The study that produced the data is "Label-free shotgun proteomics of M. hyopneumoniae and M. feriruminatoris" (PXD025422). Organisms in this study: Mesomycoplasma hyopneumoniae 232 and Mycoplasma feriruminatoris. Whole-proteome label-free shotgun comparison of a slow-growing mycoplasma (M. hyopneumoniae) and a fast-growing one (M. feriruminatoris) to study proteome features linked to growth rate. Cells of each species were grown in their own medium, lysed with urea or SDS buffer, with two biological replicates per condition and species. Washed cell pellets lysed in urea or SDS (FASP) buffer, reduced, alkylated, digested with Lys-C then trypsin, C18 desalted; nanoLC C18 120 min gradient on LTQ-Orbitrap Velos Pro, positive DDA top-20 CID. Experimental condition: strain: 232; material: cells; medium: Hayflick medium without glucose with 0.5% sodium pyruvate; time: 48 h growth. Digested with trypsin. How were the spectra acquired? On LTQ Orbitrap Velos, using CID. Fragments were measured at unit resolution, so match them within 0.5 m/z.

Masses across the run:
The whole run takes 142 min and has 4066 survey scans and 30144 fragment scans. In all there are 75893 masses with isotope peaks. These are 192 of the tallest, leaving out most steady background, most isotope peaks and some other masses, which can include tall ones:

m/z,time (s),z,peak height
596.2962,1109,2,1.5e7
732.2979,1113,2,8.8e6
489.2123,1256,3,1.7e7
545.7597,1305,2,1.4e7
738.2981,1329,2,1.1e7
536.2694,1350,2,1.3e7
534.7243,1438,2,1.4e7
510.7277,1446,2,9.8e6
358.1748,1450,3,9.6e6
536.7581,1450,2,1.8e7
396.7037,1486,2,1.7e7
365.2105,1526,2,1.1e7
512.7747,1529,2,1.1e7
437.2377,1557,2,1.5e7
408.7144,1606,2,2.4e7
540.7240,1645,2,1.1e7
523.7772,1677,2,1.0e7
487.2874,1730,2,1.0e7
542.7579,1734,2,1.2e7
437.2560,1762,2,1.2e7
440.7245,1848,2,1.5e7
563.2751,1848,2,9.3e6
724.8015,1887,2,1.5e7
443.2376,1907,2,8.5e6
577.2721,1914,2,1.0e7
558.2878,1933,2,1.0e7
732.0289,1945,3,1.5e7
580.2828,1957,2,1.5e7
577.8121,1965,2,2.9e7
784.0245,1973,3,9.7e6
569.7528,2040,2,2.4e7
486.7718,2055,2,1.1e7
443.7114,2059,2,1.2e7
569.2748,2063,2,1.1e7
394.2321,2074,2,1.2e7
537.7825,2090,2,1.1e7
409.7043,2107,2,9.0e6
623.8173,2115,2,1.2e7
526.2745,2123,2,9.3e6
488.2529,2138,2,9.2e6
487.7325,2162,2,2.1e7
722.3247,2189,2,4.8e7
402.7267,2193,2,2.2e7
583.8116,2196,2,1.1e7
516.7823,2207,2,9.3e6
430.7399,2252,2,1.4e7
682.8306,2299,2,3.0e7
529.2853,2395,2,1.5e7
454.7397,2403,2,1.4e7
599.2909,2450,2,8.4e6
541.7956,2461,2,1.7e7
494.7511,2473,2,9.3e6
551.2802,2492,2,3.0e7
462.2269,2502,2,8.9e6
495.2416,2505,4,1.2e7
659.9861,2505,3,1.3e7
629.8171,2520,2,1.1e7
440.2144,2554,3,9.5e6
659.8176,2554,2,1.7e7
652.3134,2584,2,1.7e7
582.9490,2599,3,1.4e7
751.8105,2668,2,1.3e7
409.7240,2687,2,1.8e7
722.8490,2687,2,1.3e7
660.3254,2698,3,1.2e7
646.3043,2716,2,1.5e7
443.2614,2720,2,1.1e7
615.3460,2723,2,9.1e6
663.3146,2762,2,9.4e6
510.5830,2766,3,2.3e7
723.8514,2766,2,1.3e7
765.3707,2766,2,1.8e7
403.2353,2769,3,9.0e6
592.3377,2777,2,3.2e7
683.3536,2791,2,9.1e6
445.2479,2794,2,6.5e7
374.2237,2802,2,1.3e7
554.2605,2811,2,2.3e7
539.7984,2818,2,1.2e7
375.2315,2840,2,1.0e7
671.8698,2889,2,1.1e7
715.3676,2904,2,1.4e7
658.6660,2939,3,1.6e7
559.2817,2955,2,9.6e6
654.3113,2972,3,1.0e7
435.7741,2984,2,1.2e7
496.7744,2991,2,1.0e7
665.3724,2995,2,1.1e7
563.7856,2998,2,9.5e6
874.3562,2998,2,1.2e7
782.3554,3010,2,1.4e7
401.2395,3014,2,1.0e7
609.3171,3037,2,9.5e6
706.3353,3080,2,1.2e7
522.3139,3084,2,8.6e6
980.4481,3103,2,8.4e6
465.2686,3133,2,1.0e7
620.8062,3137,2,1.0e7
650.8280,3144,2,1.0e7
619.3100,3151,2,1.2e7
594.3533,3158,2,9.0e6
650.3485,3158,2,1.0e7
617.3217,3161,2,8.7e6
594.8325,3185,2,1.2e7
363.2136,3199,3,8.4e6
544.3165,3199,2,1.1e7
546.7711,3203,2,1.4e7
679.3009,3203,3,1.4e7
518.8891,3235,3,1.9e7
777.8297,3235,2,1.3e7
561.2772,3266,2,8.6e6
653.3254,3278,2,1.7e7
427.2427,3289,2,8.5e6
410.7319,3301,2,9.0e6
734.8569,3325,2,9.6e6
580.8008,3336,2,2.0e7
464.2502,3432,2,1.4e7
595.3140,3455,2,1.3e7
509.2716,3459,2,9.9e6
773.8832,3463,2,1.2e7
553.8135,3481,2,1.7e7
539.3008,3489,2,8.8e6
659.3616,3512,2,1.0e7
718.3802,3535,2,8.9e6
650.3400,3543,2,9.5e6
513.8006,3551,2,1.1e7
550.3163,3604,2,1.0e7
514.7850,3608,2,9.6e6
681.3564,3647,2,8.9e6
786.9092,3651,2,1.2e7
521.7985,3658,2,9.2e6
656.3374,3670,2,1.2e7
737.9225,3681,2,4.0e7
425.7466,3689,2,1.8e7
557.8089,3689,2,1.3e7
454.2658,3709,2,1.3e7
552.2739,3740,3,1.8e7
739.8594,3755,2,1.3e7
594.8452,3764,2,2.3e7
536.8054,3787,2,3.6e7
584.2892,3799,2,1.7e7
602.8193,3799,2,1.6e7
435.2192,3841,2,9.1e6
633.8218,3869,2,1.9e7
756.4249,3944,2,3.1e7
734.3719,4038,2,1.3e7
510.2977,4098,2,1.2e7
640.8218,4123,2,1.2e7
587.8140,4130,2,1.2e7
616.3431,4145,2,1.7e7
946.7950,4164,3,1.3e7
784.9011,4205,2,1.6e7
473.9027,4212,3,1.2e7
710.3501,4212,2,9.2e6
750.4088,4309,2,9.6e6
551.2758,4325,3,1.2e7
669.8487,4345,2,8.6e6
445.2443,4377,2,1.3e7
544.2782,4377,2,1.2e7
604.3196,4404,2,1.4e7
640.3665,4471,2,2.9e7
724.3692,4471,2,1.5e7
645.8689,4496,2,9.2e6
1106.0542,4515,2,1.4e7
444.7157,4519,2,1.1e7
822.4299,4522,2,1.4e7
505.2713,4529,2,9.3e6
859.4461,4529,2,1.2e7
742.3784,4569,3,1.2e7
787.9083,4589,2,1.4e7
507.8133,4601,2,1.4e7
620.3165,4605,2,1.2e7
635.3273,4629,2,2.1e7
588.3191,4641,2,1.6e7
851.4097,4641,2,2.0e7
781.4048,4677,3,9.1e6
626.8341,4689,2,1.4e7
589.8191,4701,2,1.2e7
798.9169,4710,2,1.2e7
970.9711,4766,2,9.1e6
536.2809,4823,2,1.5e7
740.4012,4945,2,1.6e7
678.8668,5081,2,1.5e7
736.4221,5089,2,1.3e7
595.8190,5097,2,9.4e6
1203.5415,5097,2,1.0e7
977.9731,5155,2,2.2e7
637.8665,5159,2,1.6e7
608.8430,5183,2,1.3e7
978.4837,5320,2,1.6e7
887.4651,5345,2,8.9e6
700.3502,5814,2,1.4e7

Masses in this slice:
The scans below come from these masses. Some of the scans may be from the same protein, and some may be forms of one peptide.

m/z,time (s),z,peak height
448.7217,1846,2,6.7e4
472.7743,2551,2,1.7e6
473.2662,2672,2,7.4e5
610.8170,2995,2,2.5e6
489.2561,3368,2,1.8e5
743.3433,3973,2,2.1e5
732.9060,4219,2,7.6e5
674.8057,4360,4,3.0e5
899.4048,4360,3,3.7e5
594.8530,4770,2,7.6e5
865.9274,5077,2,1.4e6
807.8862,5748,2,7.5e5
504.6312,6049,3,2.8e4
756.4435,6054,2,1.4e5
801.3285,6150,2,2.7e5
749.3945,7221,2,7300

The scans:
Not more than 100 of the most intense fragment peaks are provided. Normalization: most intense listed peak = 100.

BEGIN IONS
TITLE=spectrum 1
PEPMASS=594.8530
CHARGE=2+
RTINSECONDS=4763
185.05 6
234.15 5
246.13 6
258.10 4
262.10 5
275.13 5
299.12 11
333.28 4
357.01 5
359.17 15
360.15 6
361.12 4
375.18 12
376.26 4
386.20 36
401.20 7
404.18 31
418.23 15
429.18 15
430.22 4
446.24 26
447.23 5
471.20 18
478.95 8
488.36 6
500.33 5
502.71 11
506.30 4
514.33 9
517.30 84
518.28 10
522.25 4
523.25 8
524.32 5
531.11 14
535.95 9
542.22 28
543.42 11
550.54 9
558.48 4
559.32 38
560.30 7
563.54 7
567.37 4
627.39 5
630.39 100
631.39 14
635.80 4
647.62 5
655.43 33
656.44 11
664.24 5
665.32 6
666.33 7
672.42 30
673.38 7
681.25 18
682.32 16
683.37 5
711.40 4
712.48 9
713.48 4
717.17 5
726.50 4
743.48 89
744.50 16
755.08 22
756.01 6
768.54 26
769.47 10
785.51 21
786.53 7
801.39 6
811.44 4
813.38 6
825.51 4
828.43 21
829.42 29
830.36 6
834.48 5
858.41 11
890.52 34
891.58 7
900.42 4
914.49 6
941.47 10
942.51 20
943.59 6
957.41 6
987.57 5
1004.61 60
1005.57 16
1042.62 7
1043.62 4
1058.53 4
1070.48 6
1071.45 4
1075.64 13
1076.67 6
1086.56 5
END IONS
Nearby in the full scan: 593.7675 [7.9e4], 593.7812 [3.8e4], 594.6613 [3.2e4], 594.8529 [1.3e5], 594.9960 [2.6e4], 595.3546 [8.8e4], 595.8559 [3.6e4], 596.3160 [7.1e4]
Peak assignments:
- 275.13: y2
- 404.18: y3
- 517.30: y4
- 630.39: y5
- 743.48: y6
- 890.52: y7
- 1004.61: y8
- 502.71: y8++
- 1075.64: y9
- 185.05: b2
- 299.12: b3
- 446.24: b4
- 559.32: b5
- 672.42: b6
- 785.51: b7
- 914.49: b8
- 1042.62: b9
- 386.20: y3-H2O
- 500.33: y4-NH3
- 726.50: y6-NH3
- 987.57: y8-NH3
- 429.18: b4-NH3
- 542.22: b5-NH3
- 655.43: b6-NH3
- 768.54: b7-NH3
- 418.23: a4
- 430.22: b4-NH3 13C
- 447.23: b4 13C
- 518.28: y4 13C
- 560.30: b5 13C
- 631.39: y5 13C
- 656.44: b6-NH3 13C
- 673.38: b6 13C
- 744.50: y6 13C
- 769.47: b7-NH3 13C
- 786.53: b7 13C
- 891.58: y7 13C
- 1005.57: y8 13C
- 1043.62: b9 13C
- 1076.67: y9 13C
Putative IDs:
1. IANFLIIEQK (prob. 0.99)

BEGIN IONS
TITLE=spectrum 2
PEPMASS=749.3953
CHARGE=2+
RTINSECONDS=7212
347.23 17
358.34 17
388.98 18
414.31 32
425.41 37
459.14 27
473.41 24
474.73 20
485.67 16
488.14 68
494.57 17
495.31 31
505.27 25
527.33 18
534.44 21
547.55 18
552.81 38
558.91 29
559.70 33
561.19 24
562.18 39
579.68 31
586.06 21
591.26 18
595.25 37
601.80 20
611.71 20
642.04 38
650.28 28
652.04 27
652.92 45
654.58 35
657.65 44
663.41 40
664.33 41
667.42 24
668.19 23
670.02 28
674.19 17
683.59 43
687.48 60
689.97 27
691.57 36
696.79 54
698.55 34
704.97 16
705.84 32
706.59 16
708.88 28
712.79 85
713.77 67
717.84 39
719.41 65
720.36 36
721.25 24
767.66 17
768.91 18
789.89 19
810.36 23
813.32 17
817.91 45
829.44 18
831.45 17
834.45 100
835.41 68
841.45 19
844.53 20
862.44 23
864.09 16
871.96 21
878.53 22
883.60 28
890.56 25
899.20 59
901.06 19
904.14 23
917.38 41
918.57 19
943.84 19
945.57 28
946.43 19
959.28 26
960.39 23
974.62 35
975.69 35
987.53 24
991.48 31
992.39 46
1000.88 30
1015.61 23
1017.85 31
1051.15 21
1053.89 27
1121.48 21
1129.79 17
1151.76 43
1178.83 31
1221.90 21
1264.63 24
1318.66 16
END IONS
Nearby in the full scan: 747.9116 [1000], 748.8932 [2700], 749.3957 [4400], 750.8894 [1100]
Peak assignments: no assignments
Putative IDs: none found

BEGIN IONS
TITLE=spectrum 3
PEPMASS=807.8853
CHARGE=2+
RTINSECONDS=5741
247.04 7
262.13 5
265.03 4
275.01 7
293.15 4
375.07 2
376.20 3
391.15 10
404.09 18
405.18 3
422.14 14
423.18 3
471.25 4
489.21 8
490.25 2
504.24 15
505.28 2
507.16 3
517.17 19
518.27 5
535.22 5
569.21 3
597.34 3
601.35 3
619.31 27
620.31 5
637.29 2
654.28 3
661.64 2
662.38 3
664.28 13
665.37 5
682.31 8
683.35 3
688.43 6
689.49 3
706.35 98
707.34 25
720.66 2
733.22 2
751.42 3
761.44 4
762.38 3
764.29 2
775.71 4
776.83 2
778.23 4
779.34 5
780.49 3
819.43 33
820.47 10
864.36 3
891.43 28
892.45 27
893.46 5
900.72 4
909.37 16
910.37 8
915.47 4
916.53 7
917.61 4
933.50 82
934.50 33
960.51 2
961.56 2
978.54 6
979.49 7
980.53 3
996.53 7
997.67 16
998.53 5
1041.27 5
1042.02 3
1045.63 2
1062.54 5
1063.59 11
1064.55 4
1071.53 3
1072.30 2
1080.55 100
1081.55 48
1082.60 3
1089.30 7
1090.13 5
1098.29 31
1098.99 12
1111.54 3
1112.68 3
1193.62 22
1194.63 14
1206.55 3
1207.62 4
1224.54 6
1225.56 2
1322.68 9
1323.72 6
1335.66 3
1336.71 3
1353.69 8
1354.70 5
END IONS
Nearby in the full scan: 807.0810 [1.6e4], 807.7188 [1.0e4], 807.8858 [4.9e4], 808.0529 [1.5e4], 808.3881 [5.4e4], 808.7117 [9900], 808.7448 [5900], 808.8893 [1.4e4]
Peak assignments:
- 262.13: y2
- 391.15: y3
- 504.24: y4
- 619.31: y5
- 706.35: y6
- 819.43: y7
- 933.50: y8
- 1080.55: y9
- 1193.62: y10
- 1322.68: y11
- 293.15: b2
- 422.14: b3
- 535.22: b4
- 682.31: b5
- 909.37: b7
- 996.53: b8
- 1111.54: b9
- 1224.54: b10
- 1353.69: b11
- 601.35: y5-H2O
- 688.43: y6-H2O
- 915.47: y8-H2O
- 916.53: y8-NH3
- 1062.54: y9-H2O
- 1063.59: y9-NH3
- 275.01: b2-H2O
- 404.09: b3-H2O
- 517.17: b4-H2O
- 664.28: b5-H2O
- 779.34: b6-NH3
- 891.43: b7-H2O
- 978.54: b8-H2O
- 979.49: b8-NH3
- 1206.55: b10-H2O
- 1207.62: b10-NH3
- 1335.66: b11-H2O
- 265.03: a2
- 507.16: a4
- 654.28: a5
- 423.18: b3 13C
- 505.28: y4 13C
- 518.27: b4-H2O 13C
- 620.31: y5 13C
- 665.37: b5-H2O 13C
- 683.35: b5 13C
- 689.49: y6-H2O 13C
- 707.34: y6 13C
- 780.49: b6-NH3 13C
- 820.47: y7 13C
- 910.37: b7 13C
- 917.61: y8-NH3 13C
- 934.50: y8 13C
- 980.53: b8-NH3 13C
- 1064.55: y9-NH3 13C
- 1081.55: y9 13C
- 1112.68: b9 13C
- 1194.63: y10 13C
- 1225.56: b10 13C
- 1323.72: y11 13C
- 1354.70: b11 13C
Putative IDs:
1. EYEIFNLSDLESR (prob. 0.50)
2. EYEIFNISDLESR (prob. 0.50)
I/L variants: identical fragment masses.

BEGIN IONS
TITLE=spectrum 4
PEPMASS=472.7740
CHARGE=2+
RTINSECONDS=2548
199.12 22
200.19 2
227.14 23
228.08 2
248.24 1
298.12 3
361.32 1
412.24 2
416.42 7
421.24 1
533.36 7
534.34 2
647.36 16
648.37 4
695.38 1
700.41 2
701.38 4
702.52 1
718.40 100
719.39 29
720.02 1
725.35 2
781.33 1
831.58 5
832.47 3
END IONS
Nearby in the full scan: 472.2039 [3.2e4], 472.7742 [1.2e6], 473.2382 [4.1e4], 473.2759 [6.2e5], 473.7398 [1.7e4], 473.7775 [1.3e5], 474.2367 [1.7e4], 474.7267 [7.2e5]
Peak assignments:
- 361.32: y3
- 533.36: y5
- 647.36: y6
- 718.40: y7
- 831.58: y8
- 416.42: y8++
- 227.14: b2
- 298.12: b3
- 412.24: b4
- 700.41: y7-H2O
- 701.38: y7-NH3
- 199.12: a2
- 534.34: y5 13C
- 648.37: y6 13C
- 702.52: y7-NH3 13C
- 719.39: y7 13C
- 832.47: y8 13C
Putative IDs:
1. LLANGDLTK (prob. 0.99)

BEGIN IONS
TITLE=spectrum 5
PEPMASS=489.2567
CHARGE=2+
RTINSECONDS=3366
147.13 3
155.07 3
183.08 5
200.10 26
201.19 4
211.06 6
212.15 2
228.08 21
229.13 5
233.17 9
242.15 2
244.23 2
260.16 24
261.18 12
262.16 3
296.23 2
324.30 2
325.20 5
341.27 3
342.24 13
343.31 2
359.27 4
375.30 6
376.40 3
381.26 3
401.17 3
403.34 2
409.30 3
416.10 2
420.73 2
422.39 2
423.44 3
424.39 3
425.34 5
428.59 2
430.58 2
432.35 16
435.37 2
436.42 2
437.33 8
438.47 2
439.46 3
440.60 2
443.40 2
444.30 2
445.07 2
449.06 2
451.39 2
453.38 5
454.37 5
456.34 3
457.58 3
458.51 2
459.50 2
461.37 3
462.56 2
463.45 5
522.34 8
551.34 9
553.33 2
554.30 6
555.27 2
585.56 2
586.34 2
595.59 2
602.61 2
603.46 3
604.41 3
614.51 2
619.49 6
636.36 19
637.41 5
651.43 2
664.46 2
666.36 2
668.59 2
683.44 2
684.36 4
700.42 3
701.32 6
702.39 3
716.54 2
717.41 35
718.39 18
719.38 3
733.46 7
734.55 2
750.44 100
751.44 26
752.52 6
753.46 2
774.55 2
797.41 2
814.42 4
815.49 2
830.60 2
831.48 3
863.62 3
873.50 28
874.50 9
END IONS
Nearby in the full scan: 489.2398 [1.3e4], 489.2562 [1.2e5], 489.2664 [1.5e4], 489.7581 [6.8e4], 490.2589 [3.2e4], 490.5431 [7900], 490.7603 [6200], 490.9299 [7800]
Peak assignments:
- 147.13: y1
- 260.16: y2
- 375.30: y3
- 522.34: y4
- 636.36: y5
- 750.44: y6
- 432.35: y7++
- 228.08: b2
- 342.24: b3
- 456.34: b4
- 718.39: b6
- 831.48: b7
- 211.06: b2-NH3
- 324.30: b3-H2O
- 325.20: b3-NH3
- 586.34: b5-NH3
- 700.42: b6-H2O
- 701.32: b6-NH3
- 814.42: b7-NH3
- 200.10: a2
- 637.41: y5 13C
- 702.39: b6-NH3 13C
- 719.38: b6 13C
- 751.44: y6 13C
- 815.49: b7-NH3 13C
Putative IDs:
1. NLNNFDIK (prob. 0.99)

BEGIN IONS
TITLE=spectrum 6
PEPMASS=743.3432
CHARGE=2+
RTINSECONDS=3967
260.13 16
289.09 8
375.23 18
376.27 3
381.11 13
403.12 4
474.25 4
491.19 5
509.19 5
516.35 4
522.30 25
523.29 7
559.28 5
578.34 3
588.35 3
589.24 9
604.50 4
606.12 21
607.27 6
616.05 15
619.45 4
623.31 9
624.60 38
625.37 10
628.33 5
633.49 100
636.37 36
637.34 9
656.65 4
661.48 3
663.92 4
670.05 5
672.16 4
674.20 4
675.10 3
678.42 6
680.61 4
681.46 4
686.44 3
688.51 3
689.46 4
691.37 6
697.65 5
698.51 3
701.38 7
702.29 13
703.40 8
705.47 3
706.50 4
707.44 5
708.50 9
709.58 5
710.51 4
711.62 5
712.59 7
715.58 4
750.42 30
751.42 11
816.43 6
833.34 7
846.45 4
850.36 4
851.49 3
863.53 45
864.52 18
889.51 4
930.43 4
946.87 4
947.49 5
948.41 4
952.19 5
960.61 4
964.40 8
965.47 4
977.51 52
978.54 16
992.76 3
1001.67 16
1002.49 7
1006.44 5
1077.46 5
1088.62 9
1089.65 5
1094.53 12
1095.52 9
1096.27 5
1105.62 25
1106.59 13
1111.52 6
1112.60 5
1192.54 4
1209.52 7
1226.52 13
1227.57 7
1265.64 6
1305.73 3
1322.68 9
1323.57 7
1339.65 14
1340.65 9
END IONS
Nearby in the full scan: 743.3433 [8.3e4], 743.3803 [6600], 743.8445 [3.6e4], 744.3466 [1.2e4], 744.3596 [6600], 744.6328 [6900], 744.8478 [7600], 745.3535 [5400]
Compared with scan 5, this peptide measures about 508.17 Da heavier. Shared peaks include scan 5's y2, y3, y4, y5 and y6. Shifted by that mass: that scan's b3 to 850.36 (b7 here), b4 to 964.40 (b8 here), b6 to 1226.52 (b10 here), b7 to 1339.65 (b11 here).
Peak assignments:
- 260.13: y2
- 375.23: y3
- 522.30: y4
- 636.37: y5
- 750.42: y6
- 863.53: y7
- 977.51: y8
- 1105.62: y9
- 1265.64: y10
- 633.49: y10++
- 381.11: b3
- 509.19: b4
- 623.31: b5
- 850.36: b7
- 964.40: b8
- 1111.52: b9
- 1226.52: b10
- 1339.65: b11
- 846.45: y7-NH3
- 1088.62: y9-NH3
- 624.60: y10-H2O++
- 491.19: b4-H2O
- 606.12: b5-NH3
- 833.34: b7-NH3
- 947.49: b8-NH3
- 1094.53: b9-NH3
- 1209.52: b10-NH3
- 376.27: y3 13C
- 523.29: y4 13C
- 607.27: b5-NH3 13C
- 637.34: y5 13C
- 751.42: y6 13C
- 864.52: y7 13C
- 948.41: b8-NH3 13C
- 965.47: b8 13C
- 978.54: y8 13C
- 1089.65: y9-NH3 13C
- 1095.52: b9-NH3 13C
- 1106.59: y9 13C
- 1112.60: b9 13C
- 1227.57: b10 13C
- 1340.65: b11 13C
Putative IDs:
1. GYC[Carbamidomethyl]QNLNNFDIK (prob. 0.99)

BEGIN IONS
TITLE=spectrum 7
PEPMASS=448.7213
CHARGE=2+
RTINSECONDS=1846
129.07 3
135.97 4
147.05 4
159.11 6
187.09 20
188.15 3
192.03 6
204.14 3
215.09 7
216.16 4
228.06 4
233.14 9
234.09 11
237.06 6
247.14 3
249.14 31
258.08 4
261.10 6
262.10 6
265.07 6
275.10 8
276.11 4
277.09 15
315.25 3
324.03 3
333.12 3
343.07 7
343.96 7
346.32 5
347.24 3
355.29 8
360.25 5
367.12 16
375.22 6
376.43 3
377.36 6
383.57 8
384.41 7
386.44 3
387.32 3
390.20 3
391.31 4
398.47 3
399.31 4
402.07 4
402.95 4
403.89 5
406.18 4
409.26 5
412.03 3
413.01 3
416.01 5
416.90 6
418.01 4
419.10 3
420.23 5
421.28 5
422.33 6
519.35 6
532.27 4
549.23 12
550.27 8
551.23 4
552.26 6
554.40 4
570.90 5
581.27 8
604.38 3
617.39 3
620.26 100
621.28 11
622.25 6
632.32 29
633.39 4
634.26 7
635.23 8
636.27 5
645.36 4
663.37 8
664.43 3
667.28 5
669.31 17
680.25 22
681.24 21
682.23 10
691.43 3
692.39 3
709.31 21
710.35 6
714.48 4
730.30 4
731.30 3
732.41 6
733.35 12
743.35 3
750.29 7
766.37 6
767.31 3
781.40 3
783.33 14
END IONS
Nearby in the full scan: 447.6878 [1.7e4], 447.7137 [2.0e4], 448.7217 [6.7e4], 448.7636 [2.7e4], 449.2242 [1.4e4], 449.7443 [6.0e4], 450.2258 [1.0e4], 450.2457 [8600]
Peak assignments: no assignments
Putative IDs: not identified

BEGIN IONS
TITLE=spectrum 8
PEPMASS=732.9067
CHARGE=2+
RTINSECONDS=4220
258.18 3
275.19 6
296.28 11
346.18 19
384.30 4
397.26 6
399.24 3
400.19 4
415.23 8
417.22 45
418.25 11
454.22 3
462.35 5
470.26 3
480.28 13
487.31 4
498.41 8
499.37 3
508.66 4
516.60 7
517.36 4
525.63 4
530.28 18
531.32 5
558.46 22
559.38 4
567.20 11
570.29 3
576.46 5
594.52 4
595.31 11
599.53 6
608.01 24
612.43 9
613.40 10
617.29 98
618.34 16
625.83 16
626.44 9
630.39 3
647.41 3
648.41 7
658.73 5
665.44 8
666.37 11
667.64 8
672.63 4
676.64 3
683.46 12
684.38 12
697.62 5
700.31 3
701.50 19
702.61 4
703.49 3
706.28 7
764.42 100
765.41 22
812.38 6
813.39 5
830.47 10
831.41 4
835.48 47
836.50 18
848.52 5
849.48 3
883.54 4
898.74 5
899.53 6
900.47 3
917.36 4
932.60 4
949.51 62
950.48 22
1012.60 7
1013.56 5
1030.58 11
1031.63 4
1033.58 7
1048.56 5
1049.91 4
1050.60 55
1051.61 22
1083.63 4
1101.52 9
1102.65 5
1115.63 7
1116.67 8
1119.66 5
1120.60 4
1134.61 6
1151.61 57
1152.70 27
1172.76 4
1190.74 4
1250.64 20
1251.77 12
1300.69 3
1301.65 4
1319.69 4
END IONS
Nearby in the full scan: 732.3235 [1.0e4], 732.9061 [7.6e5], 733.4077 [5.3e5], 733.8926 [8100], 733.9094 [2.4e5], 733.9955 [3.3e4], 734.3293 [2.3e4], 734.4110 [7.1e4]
Peak assignments:
- 275.19: y2
- 346.18: y3
- 417.22: y4
- 530.28: y5
- 617.29: y6
- 764.42: y7
- 835.48: y8
- 949.51: y9
- 1050.60: y10
- 1151.61: y11
- 1250.64: y12
- 625.83: y12++
- 415.23: b4
- 630.39: b6
- 701.50: b7
- 848.52: b8
- 1048.56: b10
- 1119.66: b11
- 1190.74: b12
- 258.18: y2-NH3
- 399.24: y4-H2O
- 400.19: y4-NH3
- 1033.58: y10-NH3
- 1134.61: y11-NH3
- 296.28: b3-H2O
- 397.26: b4-H2O
- 612.43: b6-H2O
- 613.40: b6-NH3
- 683.46: b7-H2O
- 684.38: b7-NH3
- 830.47: b8-H2O
- 917.36: b9-H2O
- 1030.58: b10-H2O
- 1101.52: b11-H2O
- 1300.69: b13-H2O
- 1301.65: b13-NH3
- 531.32: y5 13C
- 618.34: y6 13C
- 702.61: b7 13C
- 765.41: y7 13C
- 836.50: y8 13C
- 849.48: b8 13C
- 950.48: y9 13C
- 1051.61: y10 13C
- 1120.60: b11 13C
- 1152.70: y11 13C
- 1251.77: y12 13C
Putative IDs:
1. LTVTTNAFSIAAQK (prob. 0.99)

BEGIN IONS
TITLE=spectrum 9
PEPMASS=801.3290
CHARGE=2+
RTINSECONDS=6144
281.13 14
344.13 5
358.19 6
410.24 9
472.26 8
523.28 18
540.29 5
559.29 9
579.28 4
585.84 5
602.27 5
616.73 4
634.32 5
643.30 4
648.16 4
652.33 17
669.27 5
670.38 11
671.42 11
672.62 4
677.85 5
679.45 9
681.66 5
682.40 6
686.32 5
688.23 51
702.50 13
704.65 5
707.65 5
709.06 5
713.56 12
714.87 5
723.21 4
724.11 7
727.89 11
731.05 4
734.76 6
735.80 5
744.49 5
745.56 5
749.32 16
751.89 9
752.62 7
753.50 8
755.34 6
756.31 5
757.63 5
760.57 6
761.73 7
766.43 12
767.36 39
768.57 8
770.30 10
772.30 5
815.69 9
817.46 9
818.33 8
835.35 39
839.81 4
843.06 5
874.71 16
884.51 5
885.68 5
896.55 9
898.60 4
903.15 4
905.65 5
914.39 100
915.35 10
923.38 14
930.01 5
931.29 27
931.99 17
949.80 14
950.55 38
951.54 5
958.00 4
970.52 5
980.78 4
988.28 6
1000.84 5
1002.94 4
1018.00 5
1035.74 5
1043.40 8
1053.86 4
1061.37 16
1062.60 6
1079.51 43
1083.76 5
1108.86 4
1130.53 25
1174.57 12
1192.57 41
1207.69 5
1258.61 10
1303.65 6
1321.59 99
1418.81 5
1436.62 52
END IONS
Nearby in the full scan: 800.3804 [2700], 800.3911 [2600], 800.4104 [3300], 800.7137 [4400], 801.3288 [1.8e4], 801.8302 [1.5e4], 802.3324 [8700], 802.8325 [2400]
Peak assignments:
- 281.13: y2
- 410.24: y3
- 523.28: y4
- 652.33: y5
- 767.36: y6
- 914.39: y7
- 1043.40: y8
- 1130.53: y9
- 1258.61: y10
- 344.13: b3
- 472.26: b4
- 559.29: b5
- 688.23: b6
- 835.35: b7
- 950.55: b8
- 1079.51: b9
- 1192.57: b10
- 1321.59: b11
- 1436.62: b12
- 634.32: y5-H2O
- 749.32: y6-H2O
- 670.38: b6-H2O
- 817.46: b7-H2O
- 1061.37: b9-H2O
- 1174.57: b10-H2O
- 1303.65: b11-H2O
- 915.35: y7 13C
- 951.54: b8 13C
Putative IDs:
1. DIDQSEFDELEDF (prob. 0.99)

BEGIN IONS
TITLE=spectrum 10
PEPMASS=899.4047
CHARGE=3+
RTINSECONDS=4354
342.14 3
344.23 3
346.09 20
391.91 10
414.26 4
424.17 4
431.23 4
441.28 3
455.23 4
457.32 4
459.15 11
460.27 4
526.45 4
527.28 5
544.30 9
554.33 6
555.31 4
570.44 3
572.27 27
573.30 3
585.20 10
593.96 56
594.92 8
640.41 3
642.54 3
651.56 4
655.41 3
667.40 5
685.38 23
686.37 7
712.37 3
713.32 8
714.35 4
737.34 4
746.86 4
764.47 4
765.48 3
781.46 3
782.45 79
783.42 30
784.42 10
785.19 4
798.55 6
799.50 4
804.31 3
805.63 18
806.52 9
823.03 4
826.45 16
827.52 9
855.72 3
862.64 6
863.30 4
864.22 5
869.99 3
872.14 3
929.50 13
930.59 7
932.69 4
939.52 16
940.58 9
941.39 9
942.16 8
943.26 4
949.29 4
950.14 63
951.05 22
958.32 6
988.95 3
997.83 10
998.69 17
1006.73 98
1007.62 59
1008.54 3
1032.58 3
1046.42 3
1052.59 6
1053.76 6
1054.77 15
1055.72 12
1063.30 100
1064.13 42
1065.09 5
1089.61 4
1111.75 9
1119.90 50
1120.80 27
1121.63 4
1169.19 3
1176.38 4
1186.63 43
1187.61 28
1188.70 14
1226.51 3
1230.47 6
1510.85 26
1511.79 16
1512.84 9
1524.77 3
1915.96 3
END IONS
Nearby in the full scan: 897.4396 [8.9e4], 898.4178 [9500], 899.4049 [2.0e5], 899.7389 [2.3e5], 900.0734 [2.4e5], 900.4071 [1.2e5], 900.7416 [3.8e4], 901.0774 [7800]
Peak assignments:
- 527.28: y4
- 782.45: y7
- 391.91: y7++
- 929.50: y8
- 1089.61: y9
- 1186.63: y10
- 593.96: y10++
- 805.63: y14++
- 950.14: y17++
- 1063.30: y19++
- 1119.90: y20++
- 346.09: b3
- 459.15: b4
- 572.27: b5
- 798.55: b7
- 804.31: b15++
- 764.47: y7-H2O
- 441.28: b4-H2O
- 554.33: b5-H2O
- 431.23: a4
- 544.30: a5 or b10++
- 685.38: y6 or b6
- 1006.73: b18++ or y18++
- 460.27: b4 13C
- 573.30: b5 13C
- 783.42: y7 13C
- 930.59: y8 13C
- 1187.61: y10 13C
Putative IDs:
1. DDDLLIISSDHGNDPC[Carbamidomethyl]FPGTNHTR (prob. 0.99)

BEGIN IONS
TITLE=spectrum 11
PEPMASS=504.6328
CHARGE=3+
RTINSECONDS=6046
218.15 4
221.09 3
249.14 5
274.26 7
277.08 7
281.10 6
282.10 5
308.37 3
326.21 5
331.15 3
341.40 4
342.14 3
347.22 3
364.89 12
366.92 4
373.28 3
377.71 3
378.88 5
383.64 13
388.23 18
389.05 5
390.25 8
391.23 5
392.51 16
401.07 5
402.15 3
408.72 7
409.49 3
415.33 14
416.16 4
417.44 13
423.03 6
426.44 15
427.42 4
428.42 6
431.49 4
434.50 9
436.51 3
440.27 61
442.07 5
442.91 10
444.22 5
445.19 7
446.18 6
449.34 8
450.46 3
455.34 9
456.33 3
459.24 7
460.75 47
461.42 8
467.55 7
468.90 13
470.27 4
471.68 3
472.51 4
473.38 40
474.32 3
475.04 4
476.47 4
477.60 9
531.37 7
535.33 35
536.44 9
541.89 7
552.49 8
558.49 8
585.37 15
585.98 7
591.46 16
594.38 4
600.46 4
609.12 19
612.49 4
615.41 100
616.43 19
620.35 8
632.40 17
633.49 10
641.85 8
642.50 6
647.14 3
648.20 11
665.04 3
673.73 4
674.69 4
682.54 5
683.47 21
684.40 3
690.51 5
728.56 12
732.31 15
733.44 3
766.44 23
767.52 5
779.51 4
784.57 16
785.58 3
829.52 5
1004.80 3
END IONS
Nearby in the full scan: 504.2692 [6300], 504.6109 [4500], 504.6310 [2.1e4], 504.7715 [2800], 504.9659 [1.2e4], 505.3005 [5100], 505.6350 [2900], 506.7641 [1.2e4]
Peak assignments:
- 218.15: y2
- 558.49: y5
- 615.41: y6
- 728.56: y7
- 364.89: y7++
- 829.52: y8
- 415.33: y8++
- 612.49: b6
- 784.57: b8
- 449.34: b9++
- 591.46: b12++
- 648.20: b13++
- 426.44: y4-H2O
- 766.44: b8-H2O
- 440.27: b9-H2O++
- 468.90: b10-H2O++
- 683.47: b7 or b14++
- 616.43: y6 13C
- 767.52: b8-H2O 13C
- 785.58: b8 13C
Putative IDs:
1. NPISSLATIGNLIAK (prob. 0.99)

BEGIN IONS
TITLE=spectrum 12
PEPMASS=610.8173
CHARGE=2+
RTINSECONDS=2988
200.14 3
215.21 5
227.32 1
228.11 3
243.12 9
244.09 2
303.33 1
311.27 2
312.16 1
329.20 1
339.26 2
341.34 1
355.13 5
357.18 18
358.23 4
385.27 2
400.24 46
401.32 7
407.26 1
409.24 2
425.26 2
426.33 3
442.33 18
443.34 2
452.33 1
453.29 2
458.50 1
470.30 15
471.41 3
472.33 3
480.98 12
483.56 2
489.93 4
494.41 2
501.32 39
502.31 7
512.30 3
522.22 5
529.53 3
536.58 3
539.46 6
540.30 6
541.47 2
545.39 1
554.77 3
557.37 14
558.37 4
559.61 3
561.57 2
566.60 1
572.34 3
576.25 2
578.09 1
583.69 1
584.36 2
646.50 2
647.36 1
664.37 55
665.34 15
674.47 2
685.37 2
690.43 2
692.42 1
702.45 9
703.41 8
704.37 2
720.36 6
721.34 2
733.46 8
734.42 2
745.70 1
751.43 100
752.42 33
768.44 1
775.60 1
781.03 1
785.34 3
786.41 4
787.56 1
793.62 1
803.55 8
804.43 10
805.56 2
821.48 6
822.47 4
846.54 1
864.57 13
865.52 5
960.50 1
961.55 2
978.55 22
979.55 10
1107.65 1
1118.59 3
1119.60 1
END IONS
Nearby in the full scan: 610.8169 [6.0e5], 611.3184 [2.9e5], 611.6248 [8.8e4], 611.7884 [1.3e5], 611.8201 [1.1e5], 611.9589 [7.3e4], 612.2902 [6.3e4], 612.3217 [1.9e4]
Peak assignments:
- 400.24: y4
- 501.32: y5
- 664.37: y6
- 751.43: y7
- 864.57: y8
- 978.55: y9
- 489.93: y9++
- 243.12: b2
- 357.18: b3
- 470.30: b4
- 557.37: b5
- 720.36: b6
- 821.48: b7
- 228.11: y2-H2O
- 733.46: y7-H2O
- 480.98: y9-H2O++
- 453.29: b4-NH3
- 539.46: b5-H2O
- 702.45: b6-H2O
- 803.55: b7-H2O
- 804.43: b7-NH3
- 215.21: a2
- 442.33: a4
- 358.23: b3 13C
- 401.32: y4 13C
- 471.41: b4 13C
- 502.31: y5 13C
- 558.37: b5 13C
- 665.34: y6 13C
- 721.34: b6 13C
- 752.42: y7 13C
- 805.56: b7-NH3 13C
- 822.47: b7 13C
- 865.52: y8 13C
- 979.55: y9 13C
Putative IDs:
1. LENLSYTPGAR (prob. 0.99)

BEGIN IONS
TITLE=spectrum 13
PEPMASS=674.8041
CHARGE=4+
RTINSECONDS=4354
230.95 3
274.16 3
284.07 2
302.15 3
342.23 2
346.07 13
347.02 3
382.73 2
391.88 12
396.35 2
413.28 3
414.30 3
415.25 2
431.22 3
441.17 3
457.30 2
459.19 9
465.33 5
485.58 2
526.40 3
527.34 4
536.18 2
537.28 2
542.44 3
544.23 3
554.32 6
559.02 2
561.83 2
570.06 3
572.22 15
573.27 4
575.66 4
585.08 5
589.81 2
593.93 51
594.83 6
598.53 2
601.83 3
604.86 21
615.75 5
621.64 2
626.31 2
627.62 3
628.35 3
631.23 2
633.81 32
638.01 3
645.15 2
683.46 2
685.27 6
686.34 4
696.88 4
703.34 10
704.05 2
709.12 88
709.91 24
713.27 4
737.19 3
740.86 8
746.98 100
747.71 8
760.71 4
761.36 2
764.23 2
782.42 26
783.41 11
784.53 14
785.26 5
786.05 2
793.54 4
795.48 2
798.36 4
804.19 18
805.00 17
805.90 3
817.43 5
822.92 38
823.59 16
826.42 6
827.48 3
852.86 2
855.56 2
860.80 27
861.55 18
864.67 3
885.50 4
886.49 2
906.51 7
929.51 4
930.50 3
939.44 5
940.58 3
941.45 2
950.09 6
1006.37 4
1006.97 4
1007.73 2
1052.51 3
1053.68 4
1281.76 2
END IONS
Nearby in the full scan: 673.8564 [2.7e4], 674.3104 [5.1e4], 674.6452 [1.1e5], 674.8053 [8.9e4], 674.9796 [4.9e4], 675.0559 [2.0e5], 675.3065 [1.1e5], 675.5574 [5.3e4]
The same neutral mass as scan 10, at another charge and at about the same time. Shared peaks include scan 10's b7, b15++, y4, y7, y7++, y8, y10++ and y17++.
Peak assignments:
- 413.28: y3
- 527.34: y4
- 628.35: y5
- 782.42: y7
- 391.88: y7++
- 929.51: y8
- 593.93: y10++
- 906.51: y16++
- 604.86: y16+++
- 950.09: y17++
- 633.81: y17+++
- 709.12: y19+++
- 784.53: y21+++
- 822.92: y22+++
- 861.55: y23+++
- 230.95: b2
- 346.07: b3
- 459.19: b4
- 572.22: b5
- 798.36: b7
- 885.50: b8
- 804.19: b15++
- 441.17: b4-H2O
- 554.32: b5-H2O
- 703.34: y19-H2O+++ or y19-NH3+++
- 746.98: y20+++ or b14-H2O++
- 573.27: b5 13C
- 783.41: y7 13C
- 886.49: b8 13C
- 930.50: y8 13C
Putative IDs:
1. DDDLLIISSDHGNDPC[Carbamidomethyl]FPGTNHTR (prob. 0.99)

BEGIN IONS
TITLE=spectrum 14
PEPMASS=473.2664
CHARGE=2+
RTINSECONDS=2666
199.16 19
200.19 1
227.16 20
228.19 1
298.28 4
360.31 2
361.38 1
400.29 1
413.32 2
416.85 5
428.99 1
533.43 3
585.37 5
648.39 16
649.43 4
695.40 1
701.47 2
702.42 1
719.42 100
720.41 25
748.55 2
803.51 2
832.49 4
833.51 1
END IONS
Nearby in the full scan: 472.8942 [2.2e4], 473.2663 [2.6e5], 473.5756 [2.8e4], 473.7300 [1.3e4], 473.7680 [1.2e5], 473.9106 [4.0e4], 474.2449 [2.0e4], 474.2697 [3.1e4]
Compared with scan 4, this peptide measures about 0.98 Da heavier. Shared peaks include scan 4's b2, b3, y5 and y8++.
Peak assignments:
- 533.43: y5
- 648.39: y6
- 719.42: y7
- 832.49: y8
- 416.85: y8++
- 227.16: b2
- 298.28: b3
- 413.32: b4
- 585.37: b6
- 199.16: a2
- 649.43: y6 13C
- 720.41: y7 13C
- 833.51: y8 13C
Putative IDs:
1. LLAN[Deamidated]GDLTK (prob. 0.99)

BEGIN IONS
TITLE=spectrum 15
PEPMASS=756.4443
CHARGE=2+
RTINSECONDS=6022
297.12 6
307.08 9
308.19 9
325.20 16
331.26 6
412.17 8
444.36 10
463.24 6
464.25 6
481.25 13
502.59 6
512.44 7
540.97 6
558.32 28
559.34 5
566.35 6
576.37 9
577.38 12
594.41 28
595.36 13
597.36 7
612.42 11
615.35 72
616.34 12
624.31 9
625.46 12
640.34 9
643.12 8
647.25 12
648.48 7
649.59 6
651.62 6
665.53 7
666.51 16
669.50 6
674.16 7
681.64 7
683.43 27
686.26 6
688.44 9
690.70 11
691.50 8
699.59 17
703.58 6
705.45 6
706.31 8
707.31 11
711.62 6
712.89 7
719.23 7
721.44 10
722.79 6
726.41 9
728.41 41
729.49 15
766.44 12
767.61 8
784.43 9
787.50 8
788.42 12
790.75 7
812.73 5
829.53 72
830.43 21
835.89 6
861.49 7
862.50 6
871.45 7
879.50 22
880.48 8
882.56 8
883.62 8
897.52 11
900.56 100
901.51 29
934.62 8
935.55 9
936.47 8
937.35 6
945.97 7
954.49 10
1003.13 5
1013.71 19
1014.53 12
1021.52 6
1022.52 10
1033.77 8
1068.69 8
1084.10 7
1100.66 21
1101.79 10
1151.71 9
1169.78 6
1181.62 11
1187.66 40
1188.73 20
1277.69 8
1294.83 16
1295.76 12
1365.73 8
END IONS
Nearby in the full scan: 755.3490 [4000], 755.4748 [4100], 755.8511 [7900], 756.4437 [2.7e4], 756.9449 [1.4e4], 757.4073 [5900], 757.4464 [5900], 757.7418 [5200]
The same neutral mass as scan 11, in a different charge state and at about the same time. Shared peaks include scan 11's b6, b8, y5, y6, y7 and y8.
Peak assignments:
- 331.26: y3
- 444.36: y4
- 558.32: y5
- 615.35: y6
- 728.41: y7
- 829.53: y8
- 900.56: y9
- 1013.71: y10
- 1100.66: y11
- 1187.66: y12
- 699.59: y14++
- 325.20: b3
- 412.17: b4
- 612.42: b6
- 683.43: b7
- 784.43: b8
- 897.52: b9
- 954.49: b10
- 1068.69: b11
- 1181.62: b12
- 1294.83: b13
- 1365.73: b14
- 597.36: y6-H2O
- 882.56: y9-H2O
- 1169.78: y12-H2O
- 481.25: b5-H2O
- 766.44: b8-H2O
- 879.50: b9-H2O
- 1277.69: b13-NH3
- 297.12: a3
- 594.41: b6-H2O or y12++
- 559.34: y5 13C
- 616.34: y6 13C
- 729.49: y7 13C
- 830.43: y8 13C
- 901.51: y9 13C
- 1014.53: y10 13C
- 1101.79: y11 13C
- 1188.73: y12 13C
- 1295.76: b13 13C
Putative IDs:
1. NPISSLATIGNLIAK (prob. 0.99)

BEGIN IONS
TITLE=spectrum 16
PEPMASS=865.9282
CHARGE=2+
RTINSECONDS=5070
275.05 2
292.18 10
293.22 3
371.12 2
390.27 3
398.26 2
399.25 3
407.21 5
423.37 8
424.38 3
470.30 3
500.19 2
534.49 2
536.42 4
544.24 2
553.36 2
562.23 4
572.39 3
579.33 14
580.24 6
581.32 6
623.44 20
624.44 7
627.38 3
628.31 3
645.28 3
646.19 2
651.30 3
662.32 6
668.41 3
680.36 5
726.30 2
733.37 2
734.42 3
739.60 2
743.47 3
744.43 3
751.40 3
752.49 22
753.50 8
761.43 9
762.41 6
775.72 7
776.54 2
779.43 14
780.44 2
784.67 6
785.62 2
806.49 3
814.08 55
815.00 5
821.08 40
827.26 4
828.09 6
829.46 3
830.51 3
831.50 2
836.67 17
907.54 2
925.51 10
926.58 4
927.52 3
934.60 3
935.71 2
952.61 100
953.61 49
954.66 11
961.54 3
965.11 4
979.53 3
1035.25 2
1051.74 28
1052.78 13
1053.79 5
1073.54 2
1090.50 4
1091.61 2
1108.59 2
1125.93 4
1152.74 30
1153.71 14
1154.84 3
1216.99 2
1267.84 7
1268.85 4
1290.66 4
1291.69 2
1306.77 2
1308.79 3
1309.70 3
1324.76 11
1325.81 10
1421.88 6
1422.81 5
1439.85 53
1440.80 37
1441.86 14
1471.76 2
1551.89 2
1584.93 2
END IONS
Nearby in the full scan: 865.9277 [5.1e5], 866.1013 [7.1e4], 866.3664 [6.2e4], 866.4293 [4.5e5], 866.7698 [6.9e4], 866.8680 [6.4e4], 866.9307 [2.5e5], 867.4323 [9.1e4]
Peak assignments:
- 423.37: y3
- 536.42: y4
- 623.44: y5
- 752.49: y6
- 952.61: y8
- 1051.74: y9
- 1152.74: y10
- 1267.84: y11
- 1324.76: y12
- 1439.85: y13
- 292.18: b2
- 407.21: b3
- 579.33: b5
- 680.36: b6
- 779.43: b7
- 979.53: b9
- 1108.59: b10
- 1308.79: b12
- 1471.76: b13
- 1584.93: b14
- 734.42: y6-H2O
- 934.60: y8-H2O
- 1306.77: y12-H2O
- 1421.88: y13-H2O
- 390.27: b3-NH3
- 562.23: b5-NH3
- 662.32: b6-H2O
- 761.43: b7-H2O
- 961.54: b9-H2O
- 1090.50: b10-H2O
- 1290.66: b12-H2O
- 751.40: a7
- 424.38: y3 13C
- 580.24: b5 13C
- 624.44: y5 13C
- 753.50: y6 13C
- 780.44: b7 13C
- 953.61: y8 13C
- 1052.78: y9 13C
- 1153.71: y10 13C
- 1268.85: y11 13C
- 1309.70: b12 13C
- 1325.81: y12 13C
- 1440.80: y13 13C
Putative IDs:
1. YQDGDTVSLESLYLK (prob. 0.99)

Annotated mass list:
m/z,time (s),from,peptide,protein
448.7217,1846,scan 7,not assigned,-
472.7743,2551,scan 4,LLANGDLTK,rplO
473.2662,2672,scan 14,LLAN[Deamidated]GDLTK,rplO
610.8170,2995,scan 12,LENLSYTPGAR,rplO
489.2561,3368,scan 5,NLNNFDIK,DeoB
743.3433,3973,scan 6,GYC[Carbamidomethyl]QNLNNFDIK,DeoB
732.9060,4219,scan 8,LTVTTNAFSIAAQK,rplO
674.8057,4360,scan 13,DDDLLIISSDHGNDPC[Carbamidomethyl]FPGTNHTR,DeoB
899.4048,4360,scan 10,DDDLLIISSDHGNDPC[Carbamidomethyl]FPGTNHTR,DeoB
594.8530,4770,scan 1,IANFLIIEQK,mhp325
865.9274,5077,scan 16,YQDGDTVSLESLYLK,rplO
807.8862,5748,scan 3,EYEIFNLSDLESR (I or L uncertain),rplO
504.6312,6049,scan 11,NPISSLATIGNLIAK,DeoB
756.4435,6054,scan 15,NPISSLATIGNLIAK,DeoB
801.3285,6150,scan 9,DIDQSEFDELEDF,mhp325
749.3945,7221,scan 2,not assigned,-

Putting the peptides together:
- Scans 1 and 9: 2 peptides of Glycine cleavage system H protein (mhp325, Q600X8, Mesomycoplasma hyopneumoniae). These scans cover residues 4-13 and 98-110 of its 110 residues.
- Scans 3, 4, 8, 12, 14 and 16: 5 peptides of Large ribosomal subunit protein uL15 (rplO, Q601J6, Mesomycoplasma hyopneumoniae). These scans cover residues 5-15, 73-100, 112-120 and 122-135 of its 147 residues.
- Scans 5, 6, 10, 11, 13 and 15: 4 peptides of Phosphopentomutase (DeoB, Q601I1, Mesomycoplasma hyopneumoniae). These scans cover residues 346-357, 367-390 and 411-425 of its 443 residues.